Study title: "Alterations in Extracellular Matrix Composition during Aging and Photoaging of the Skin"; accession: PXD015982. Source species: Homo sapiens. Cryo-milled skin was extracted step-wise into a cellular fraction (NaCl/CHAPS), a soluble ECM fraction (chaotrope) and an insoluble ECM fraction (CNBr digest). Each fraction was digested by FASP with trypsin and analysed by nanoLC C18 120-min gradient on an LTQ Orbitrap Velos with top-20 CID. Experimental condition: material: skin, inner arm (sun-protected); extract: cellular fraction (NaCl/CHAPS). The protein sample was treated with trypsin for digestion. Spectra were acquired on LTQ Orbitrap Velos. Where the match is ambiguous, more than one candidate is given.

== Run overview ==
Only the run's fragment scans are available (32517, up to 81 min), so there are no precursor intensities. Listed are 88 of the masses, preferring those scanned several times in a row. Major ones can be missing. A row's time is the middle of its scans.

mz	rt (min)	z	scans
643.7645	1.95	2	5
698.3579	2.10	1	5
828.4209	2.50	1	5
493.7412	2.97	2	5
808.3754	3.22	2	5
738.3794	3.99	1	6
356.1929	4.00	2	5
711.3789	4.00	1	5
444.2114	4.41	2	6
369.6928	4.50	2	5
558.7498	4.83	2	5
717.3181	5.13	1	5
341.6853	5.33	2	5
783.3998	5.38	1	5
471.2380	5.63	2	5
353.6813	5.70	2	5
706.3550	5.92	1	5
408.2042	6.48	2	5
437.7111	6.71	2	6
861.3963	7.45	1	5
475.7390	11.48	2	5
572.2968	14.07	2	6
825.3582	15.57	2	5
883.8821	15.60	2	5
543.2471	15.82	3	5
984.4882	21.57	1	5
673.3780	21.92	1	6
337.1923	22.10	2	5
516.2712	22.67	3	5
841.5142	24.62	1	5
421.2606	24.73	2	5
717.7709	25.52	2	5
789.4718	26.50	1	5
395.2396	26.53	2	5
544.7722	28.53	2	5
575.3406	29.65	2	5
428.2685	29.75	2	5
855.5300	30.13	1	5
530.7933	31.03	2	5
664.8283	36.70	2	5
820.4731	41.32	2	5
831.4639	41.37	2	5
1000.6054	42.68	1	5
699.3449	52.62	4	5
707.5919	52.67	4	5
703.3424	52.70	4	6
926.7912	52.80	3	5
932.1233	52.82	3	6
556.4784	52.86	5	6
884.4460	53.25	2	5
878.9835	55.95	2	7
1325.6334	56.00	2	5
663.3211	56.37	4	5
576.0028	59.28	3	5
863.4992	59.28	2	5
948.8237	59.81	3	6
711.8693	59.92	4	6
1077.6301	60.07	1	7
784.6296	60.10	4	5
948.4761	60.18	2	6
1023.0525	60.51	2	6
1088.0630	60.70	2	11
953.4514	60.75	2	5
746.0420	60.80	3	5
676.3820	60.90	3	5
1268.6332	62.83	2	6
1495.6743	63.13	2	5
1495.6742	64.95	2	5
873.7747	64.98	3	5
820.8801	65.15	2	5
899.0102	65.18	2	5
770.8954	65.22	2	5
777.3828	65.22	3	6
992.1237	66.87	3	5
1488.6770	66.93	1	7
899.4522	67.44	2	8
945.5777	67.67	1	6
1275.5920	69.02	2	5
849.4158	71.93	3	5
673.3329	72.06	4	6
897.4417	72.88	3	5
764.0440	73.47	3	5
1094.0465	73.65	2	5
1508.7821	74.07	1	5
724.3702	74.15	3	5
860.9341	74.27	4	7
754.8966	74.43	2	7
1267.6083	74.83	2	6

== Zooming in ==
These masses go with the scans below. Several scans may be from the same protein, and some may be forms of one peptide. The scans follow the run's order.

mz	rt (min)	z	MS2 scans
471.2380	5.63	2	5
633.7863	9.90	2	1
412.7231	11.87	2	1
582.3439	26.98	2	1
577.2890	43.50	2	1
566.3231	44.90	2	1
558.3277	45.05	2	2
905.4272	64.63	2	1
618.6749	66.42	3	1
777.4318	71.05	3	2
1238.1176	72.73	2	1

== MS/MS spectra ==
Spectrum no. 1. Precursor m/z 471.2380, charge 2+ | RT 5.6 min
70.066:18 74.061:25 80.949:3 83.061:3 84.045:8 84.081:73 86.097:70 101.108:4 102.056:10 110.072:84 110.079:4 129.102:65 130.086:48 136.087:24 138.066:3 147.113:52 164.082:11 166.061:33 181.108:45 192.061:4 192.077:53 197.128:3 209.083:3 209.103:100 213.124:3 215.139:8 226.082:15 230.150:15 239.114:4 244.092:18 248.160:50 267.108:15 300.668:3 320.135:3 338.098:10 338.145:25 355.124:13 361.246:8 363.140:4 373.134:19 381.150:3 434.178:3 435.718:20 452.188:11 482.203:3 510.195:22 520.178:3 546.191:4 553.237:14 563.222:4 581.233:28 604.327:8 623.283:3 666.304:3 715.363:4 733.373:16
Peak labels: y1 147.113, y2 248.160, y3 361.246, y5 604.327, y6 733.373, y7++ 435.718, b2 209.103, b3 338.145, b4 452.188, b5 581.233, y1-H2O 129.102, y1-NH3 130.086, y2-H2O 230.150, y6-H2O 715.363, b3-H2O 320.135, b4-H2O 434.178, b5-H2O 563.222, a2 181.108, a5 553.237, int IT-H2O 197.128, int IT 215.139, int EN-H2O 226.082, int HE-CO 239.114, int EN 244.092, int HE 267.108, int ENE-H2O 355.124, int HEN-H2O 363.140, int ENE 373.134, int HEN 381.150, int HENE 510.195, T immonium 74.061, E-H2O immonium 84.045, K-NH3 immonium 84.081, L/I immonium 86.097, K immonium 101.108, E immonium 102.056, H immonium 110.072
Best hit: AHENEITK
ID confidence: 99%
From: Decorin (DCN, P07585)

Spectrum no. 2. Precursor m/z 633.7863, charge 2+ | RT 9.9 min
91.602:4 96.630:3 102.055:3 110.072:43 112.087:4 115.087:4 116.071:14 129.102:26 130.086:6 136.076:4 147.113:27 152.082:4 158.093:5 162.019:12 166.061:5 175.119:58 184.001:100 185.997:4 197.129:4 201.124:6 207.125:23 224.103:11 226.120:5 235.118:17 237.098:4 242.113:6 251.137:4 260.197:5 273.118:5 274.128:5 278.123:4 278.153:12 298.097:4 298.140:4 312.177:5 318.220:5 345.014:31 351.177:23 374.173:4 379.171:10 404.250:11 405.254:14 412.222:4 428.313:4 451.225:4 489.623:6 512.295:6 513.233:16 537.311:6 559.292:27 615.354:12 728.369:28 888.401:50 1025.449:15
Peak labels: y1 175.119, y2 312.177, y4 512.295, y6 728.369, y7 888.401, y8 1025.449, y8++ 513.233, b3 242.113, b4 379.171, y1-NH3 158.093, b3-H2O 224.103, a4 351.177, E immonium 102.055, H immonium 110.072, R-NH3 immonium 112.087
Best hit: SGPHC[Carbamidomethyl]SESIHR
ID confidence: 99%
From: Lysosomal Pro-X carboxypeptidase (PRCP, P42785)

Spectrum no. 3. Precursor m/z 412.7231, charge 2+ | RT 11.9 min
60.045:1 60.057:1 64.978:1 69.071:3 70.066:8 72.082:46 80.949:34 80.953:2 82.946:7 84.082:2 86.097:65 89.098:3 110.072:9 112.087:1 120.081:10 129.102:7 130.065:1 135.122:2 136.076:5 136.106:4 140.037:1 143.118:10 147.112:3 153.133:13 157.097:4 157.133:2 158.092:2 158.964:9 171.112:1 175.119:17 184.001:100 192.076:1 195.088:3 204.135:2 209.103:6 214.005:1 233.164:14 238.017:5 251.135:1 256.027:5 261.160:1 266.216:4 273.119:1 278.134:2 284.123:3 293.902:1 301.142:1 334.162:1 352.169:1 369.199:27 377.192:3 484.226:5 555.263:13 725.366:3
Peak labels: y1 175.119, y3 369.199, y4 484.226, y5 555.263, y5++ 278.134, y7 725.366, b2 157.097, y1-NH3 158.092, y3-NH3 352.169, a2 129.102, int GI-CO 143.118, int GI 171.112, int GH 195.088, V immonium 72.082, L/I immonium 86.097, H immonium 110.072, R-NH3 immonium 112.087
Best hit: VGIADGHR
ID confidence: 99%
From: ATP-dependent 6-phosphofructokinase, platelet type (PFKP, Q01813)

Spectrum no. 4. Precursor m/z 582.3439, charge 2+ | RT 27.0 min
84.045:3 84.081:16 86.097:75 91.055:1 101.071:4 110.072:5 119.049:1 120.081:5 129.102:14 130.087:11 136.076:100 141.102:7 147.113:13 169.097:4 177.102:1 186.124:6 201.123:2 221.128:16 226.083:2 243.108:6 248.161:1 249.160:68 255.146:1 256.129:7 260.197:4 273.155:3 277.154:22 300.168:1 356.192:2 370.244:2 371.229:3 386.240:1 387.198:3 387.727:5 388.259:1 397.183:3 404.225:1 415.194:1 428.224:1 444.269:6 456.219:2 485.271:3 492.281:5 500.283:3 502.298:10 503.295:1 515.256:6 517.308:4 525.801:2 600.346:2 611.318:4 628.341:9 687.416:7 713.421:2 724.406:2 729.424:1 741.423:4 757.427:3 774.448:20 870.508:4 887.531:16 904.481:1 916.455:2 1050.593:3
Peak labels: y1 147.113, y2 260.197, y3 388.259, y4 502.298, y5 687.416, y6 774.448, y6++ 387.727, y7 887.531, y7++ 444.269, y8 1050.593, y8++ 525.801, b2 277.154, b7 904.481, y1-H2O 129.102, y1-NH3 130.087, y3-H2O 370.244, y3-NH3 371.229, y4-NH3 485.271, y6-NH3 757.427, y7-NH3 870.508, b8-H2O++ 500.283, a2 249.160, int LS 201.123, int NQ 243.108, int SK[Carbamidomethyl]-H2O 255.146, int SK[Carbamidomethyl] 273.155, int K[Carbamidomethyl]N 300.168, int NQL 356.192, int LSK[Carbamidomethyl] 386.240, int SK[Carbamidomethyl]N 387.198, int K[Carbamidomethyl]NQ 428.224, int SK[Carbamidomethyl]NQ 515.256, Q-NH3 immonium 84.045, K-NH3 immonium 84.081, L/I immonium 86.097, Q immonium 101.071, Y immonium 136.076
Best hit: LYLSK[Carbamidomethyl]NQLK
ID confidence: 90%
From: Decorin (DCN, P07585)

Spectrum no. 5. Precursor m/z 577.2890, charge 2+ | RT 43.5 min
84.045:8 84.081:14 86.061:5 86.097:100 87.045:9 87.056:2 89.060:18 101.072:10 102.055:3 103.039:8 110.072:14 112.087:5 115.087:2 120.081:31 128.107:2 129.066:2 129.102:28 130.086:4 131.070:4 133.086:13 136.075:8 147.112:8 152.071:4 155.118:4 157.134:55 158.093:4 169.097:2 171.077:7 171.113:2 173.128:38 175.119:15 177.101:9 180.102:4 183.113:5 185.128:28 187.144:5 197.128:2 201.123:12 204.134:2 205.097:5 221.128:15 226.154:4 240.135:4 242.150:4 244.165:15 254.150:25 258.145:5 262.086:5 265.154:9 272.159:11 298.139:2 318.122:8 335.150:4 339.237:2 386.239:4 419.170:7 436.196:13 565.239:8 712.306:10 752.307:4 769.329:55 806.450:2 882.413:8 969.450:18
Peak labels: y1 175.119, y2 335.150, y3 436.196, y4 565.239, y5 712.306, y6 769.329, y7 882.413, y8 969.450, b2 185.128, b3 272.159, y1-NH3 158.093, y2-NH3 318.122, y3-NH3 419.170, y6-NH3 752.307, b3-H2O 254.150, a2 157.134, a3 244.165, int IG 171.113, int LS-CO 173.128, int GF-CO 177.101, int LS-H2O 183.113, int LS 201.123, int GF 205.097, int SIG-H2O 240.135, int SIG 258.145, int TC[Carbamidomethyl] 262.086, E-H2O immonium 84.045, L/I immonium 86.097, E immonium 102.055, R-NH3 immonium 112.087, F immonium 120.081
Best hit: ALSIGFETC[Carbamidomethyl]R
ID confidence: 99%
From: CD44 antigen (CD44, P16070)

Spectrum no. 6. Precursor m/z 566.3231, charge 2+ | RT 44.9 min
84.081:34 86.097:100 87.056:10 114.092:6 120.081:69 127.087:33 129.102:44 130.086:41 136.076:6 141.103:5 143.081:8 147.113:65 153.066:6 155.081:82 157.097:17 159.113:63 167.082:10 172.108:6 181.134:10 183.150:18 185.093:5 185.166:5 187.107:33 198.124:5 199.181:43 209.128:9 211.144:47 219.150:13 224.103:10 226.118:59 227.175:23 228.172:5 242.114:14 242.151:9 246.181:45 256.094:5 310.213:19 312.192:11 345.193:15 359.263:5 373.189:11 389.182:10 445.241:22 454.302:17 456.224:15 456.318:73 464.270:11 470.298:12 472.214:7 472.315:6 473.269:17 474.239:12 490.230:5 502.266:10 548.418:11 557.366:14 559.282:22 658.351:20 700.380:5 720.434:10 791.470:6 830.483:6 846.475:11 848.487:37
Peak labels: none
Best hit: unknown

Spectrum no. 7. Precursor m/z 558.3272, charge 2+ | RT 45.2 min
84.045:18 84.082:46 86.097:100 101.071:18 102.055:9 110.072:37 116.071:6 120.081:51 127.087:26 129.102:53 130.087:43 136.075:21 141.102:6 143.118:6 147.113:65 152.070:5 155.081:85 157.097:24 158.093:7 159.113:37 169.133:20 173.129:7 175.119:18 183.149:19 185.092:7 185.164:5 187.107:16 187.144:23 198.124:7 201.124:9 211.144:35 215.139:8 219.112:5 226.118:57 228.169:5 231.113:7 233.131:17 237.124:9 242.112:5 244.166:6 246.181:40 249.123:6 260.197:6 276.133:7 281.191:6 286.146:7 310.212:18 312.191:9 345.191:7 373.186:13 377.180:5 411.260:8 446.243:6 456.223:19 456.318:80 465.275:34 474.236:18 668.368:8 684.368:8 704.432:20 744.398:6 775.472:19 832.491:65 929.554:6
Peak labels: y1 147.113, y2 246.181, y4 456.318, y6 704.432, y7 775.472, y8 832.491, y9 929.554, y9++ 465.275, b2 187.107, y1-H2O 129.102, y1-NH3 130.087, y2-H2O 228.169, a2 159.113, int PG-CO 127.087, int PG 155.081, int SP-CO 157.097, int PL-CO 183.149, int SP 185.092, int PL 211.144, int AF 219.112, int PGA 226.118, int FT-H2O 231.113, int SPG 242.112, int FT 249.123, int GAF 276.133, int PLV 310.212, int TPL 312.191, int PGAF 373.186, int GAFT 377.180, int TPLV 411.260, int PGAFT 474.236, K-NH3 immonium 84.082, L/I immonium 86.097, F immonium 120.081
Best hit: VSPGAFTPLVK
ID confidence: 99%
From: Decorin (DCN, P07585)

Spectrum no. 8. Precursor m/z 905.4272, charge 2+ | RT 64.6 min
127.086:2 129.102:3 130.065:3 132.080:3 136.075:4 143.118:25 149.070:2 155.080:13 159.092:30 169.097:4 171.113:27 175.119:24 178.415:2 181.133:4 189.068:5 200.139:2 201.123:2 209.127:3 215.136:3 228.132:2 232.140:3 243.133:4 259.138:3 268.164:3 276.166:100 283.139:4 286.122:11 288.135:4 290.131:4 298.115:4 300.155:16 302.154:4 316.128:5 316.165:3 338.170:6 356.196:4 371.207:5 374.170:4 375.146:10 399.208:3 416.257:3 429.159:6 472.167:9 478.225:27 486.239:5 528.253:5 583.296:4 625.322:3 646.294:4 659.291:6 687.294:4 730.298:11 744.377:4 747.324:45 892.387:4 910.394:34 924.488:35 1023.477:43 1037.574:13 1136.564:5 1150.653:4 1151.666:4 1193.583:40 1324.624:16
Peak labels: y1 175.119, y2 276.166, y4 478.225, y7 747.324, y8 910.394, y9 1023.477, y10 1136.564, y11 1193.583, y12 1324.624, b2 171.113, b3 300.155, b4 486.239, y2-NH3 259.138, y3-NH3 374.170, y7-NH3 730.298, y8-H2O 892.387, a2 143.118, int PG-CO 127.086, int PG 155.080, int MG 189.068, int LE 243.133, int EW-CO 288.135, int MGI 302.154, int EW 316.128, int WMG 375.146, int PGDSD 472.167, Y immonium 136.075, W immonium 159.092
Best hit: GLEWMGIIYPGDSDTR
ID confidence: 99%
From: Immunoglobulin heavy variable 5-51 (IGHV5-51, A0A0C4DH38)

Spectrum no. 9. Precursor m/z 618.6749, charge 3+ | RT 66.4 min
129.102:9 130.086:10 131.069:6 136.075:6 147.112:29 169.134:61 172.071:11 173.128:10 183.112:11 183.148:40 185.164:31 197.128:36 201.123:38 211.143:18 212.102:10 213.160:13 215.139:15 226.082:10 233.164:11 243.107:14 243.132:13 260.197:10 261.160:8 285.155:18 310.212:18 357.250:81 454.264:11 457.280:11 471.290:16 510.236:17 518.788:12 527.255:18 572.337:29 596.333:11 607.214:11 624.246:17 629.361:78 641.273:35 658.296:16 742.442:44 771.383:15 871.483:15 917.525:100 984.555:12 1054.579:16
Peak labels: y1 147.112, y2 260.197, y3 357.250, y4 471.290, y5 572.337, y6 629.361, y7 742.442, y8 871.483, b2 172.071, b3 285.155, b5 527.255, b6 658.296, b7 771.383, y1-H2O 129.102, y1-NH3 130.086, y4-NH3 454.264, b6-NH3 641.273, int PL-CO 183.148, int IV-CO 185.164, int PL 211.143, int NP 212.102, int IV 213.160, int IE-CO 215.139, int NQ 243.107, int IE 243.132, int MIVI 457.280
Best hit: NGLNQMIVIELGTNPLK
ID confidence: 99%
From: Decorin (DCN, P07585)

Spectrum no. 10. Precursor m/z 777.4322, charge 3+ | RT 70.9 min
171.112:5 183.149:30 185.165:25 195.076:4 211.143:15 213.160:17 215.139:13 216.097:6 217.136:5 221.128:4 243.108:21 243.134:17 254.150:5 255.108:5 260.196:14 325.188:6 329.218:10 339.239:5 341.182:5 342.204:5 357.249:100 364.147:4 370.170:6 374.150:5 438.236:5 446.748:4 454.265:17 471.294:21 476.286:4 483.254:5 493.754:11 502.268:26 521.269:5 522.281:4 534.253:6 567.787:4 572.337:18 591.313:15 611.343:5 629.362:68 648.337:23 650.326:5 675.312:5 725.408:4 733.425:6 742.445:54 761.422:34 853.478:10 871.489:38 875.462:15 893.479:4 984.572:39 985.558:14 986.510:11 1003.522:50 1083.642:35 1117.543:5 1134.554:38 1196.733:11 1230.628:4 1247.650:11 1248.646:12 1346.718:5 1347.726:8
Against scan 9, the neutral mass is about 476.27 Da heavier. Shared peaks include scan 9's y2, y3, y4, y5, y6, y7 and y8. Shifted by that mass: that scan's b2 to 648.337 (b6 here), b3 to 761.422 (b7 here), b5 to 1003.522 (b9 here), b6 to 1134.554 (b10 here), b7 to 1247.650 (b11 here).
Peak labels: y2 260.196, y3 357.249, y4 471.294, y5 572.337, y6 629.362, y7 742.445, y8 871.489, y9 984.572, y10 1083.642, y11 1196.733, b3 329.218, b4 476.286, b5 591.313, b6 648.337, b7 761.422, b8 875.462, b8++ 438.236, b9 1003.522, b9++ 502.268, b10 1134.554, b10++ 567.787, b11 1247.650, b12 1346.718, y3-H2O 339.239, y4-NH3 454.265, y6-H2O 611.343, y8-H2O 853.478, b2-NH3 211.143, b9-NH3++ 493.754, b10-NH3 1117.543, b11-NH3 1230.628, a7 733.425, int GL 171.112, int IV-CO 185.165, int IV 213.160, int IE-CO 215.139, int TN 216.097, int NQ 243.108, int IE 243.134, int NPL 325.188, int VIE 342.204, int GTNP 370.170, int NQM 374.150, b11 M+1 1248.646, b12 M+1 1347.726
Best hit: KVTFN[Deamidated]GLNQMIVIELGTNPLK
ID confidence: 99%
From: Decorin (DCN, P07585)

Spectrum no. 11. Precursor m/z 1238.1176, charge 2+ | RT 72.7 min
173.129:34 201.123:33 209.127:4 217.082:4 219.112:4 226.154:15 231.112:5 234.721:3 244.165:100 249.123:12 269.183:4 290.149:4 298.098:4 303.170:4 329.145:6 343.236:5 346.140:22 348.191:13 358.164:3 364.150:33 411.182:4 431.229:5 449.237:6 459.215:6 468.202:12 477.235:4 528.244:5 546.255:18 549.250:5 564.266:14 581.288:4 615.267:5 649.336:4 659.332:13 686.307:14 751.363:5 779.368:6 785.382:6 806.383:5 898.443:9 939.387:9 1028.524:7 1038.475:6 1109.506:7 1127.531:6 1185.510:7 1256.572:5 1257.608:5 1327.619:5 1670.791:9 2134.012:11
Peak labels: y2 244.165, y3 343.236, y9 1028.524, b2 201.123, b3 348.191, b4 449.237, b5 564.266, b7 806.383, y2-H2O 226.154, b4-H2O 431.229, b5-H2O 546.255, b6-H2O 659.332, a2 173.129, int TD 217.082, int AF 219.112, int FT-H2O 231.112, int FT 249.123, int AFA 290.149, int HC[Carbamidomethyl] 298.098, int NDV 329.145, int FTD-H2O 346.140, int FTD 364.150, int LHC[Carbamidomethyl] 411.182, int HC[Carbamidomethyl]VA 468.202, int LFTD 477.235
Best hit: SLFTDLEAENDVLHC[Carbamidomethyl]VAFAVPK
ID confidence: 90%
From: Alpha-2-macroglobulin (A2M, P01023)

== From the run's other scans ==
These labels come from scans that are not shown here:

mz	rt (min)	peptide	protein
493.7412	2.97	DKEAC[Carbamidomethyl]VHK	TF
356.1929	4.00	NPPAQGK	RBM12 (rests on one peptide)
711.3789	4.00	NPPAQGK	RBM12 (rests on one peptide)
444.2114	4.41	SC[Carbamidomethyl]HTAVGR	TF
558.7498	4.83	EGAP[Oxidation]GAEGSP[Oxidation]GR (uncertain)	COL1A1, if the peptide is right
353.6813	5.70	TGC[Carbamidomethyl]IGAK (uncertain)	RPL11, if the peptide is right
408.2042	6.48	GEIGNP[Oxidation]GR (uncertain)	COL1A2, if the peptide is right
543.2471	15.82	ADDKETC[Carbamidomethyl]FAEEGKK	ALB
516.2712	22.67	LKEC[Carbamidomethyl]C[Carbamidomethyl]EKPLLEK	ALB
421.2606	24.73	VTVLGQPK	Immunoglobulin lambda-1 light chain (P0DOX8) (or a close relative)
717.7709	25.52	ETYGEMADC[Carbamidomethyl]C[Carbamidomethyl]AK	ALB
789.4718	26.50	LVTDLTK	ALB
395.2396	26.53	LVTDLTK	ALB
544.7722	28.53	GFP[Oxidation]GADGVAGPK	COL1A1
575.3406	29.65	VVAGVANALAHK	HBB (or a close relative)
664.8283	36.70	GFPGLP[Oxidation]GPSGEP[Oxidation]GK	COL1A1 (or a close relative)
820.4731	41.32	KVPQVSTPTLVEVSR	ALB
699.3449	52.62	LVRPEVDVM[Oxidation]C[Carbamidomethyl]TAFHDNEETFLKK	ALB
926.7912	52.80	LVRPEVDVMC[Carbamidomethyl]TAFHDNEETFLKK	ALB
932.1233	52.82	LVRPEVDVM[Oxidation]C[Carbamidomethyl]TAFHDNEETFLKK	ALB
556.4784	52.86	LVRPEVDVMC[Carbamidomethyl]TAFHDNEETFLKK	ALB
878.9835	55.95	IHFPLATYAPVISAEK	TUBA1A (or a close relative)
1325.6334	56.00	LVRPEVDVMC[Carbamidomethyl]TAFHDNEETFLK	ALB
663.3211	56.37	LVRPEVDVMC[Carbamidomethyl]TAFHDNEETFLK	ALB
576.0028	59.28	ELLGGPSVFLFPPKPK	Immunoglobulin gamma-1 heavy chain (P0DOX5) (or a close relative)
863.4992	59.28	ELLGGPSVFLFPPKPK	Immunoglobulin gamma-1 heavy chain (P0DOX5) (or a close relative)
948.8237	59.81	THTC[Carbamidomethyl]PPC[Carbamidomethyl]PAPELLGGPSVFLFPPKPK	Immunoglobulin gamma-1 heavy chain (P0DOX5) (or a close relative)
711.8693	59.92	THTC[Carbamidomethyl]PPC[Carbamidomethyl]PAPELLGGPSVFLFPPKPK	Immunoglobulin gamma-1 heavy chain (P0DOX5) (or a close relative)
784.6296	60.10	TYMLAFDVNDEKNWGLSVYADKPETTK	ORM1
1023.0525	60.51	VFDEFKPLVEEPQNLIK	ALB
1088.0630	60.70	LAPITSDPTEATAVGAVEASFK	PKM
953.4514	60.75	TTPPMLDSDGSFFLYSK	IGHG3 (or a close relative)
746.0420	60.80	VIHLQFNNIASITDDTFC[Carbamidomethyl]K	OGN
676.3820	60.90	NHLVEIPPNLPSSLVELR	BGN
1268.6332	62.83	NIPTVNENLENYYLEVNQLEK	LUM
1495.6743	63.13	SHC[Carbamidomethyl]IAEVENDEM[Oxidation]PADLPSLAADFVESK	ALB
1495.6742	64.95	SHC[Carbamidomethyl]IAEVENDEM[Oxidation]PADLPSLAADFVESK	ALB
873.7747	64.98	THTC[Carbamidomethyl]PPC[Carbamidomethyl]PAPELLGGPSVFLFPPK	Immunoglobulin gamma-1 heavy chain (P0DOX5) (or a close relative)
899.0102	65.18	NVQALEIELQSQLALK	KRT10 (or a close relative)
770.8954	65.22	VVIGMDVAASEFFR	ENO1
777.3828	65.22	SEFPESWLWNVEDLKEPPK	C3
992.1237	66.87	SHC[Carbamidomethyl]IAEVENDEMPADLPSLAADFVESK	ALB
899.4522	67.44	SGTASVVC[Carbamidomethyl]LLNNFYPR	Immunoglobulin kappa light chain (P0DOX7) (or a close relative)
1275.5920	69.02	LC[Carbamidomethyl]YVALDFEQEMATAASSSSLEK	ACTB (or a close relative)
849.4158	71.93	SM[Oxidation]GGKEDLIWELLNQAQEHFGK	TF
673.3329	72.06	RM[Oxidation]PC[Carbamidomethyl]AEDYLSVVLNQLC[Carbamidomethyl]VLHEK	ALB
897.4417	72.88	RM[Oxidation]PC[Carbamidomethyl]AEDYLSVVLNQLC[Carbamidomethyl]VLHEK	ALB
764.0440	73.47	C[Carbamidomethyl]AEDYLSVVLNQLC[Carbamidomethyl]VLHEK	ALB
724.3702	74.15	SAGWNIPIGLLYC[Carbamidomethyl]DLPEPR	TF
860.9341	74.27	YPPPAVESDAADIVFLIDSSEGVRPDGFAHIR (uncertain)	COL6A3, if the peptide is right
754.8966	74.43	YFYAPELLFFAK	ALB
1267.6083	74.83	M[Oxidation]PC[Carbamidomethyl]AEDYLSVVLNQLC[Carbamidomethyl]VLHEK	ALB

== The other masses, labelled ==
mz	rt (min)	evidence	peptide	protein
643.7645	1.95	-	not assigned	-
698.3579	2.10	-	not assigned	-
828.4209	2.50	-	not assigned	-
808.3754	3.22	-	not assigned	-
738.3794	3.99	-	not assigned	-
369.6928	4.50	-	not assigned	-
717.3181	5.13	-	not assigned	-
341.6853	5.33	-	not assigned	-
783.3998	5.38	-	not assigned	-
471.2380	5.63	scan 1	AHENEITK	DCN
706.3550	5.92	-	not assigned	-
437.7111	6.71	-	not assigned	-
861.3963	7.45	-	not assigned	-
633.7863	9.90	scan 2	SGPHC[Carbamidomethyl]SESIHR	PRCP
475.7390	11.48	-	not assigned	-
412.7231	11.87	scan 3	VGIADGHR	PFKP
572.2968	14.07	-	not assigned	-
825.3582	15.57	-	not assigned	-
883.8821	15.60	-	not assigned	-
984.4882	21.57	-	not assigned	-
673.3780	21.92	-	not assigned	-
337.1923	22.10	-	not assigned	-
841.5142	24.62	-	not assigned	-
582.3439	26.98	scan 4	LYLSK[Carbamidomethyl]NQLK	DCN
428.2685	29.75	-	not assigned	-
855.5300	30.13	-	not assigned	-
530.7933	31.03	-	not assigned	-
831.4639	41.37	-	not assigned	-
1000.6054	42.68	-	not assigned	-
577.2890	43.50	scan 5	ALSIGFETC[Carbamidomethyl]R	CD44
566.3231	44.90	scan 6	not assigned	-
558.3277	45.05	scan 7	VSPGAFTPLVK	DCN
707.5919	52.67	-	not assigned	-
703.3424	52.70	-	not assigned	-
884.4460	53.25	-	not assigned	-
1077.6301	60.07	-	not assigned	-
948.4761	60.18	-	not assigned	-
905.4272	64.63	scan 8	GLEWMGIIYPGDSDTR	IGHV5-51
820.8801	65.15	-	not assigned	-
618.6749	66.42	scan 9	NGLNQMIVIELGTNPLK	DCN
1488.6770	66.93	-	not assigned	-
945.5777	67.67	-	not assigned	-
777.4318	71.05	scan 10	KVTFN[Deamidated]GLNQMIVIELGTNPLK	DCN
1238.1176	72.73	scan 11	SLFTDLEAENDVLHC[Carbamidomethyl]VAFAVPK	A2M
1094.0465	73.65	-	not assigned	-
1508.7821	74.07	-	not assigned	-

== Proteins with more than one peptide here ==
- Scans 1, 4, 7, 9 and 10: 5 peptides of Decorin (DCN, P07585). These scans cover residues 120-130, 134-142, 157-164 and 167-187 of its 359 residues.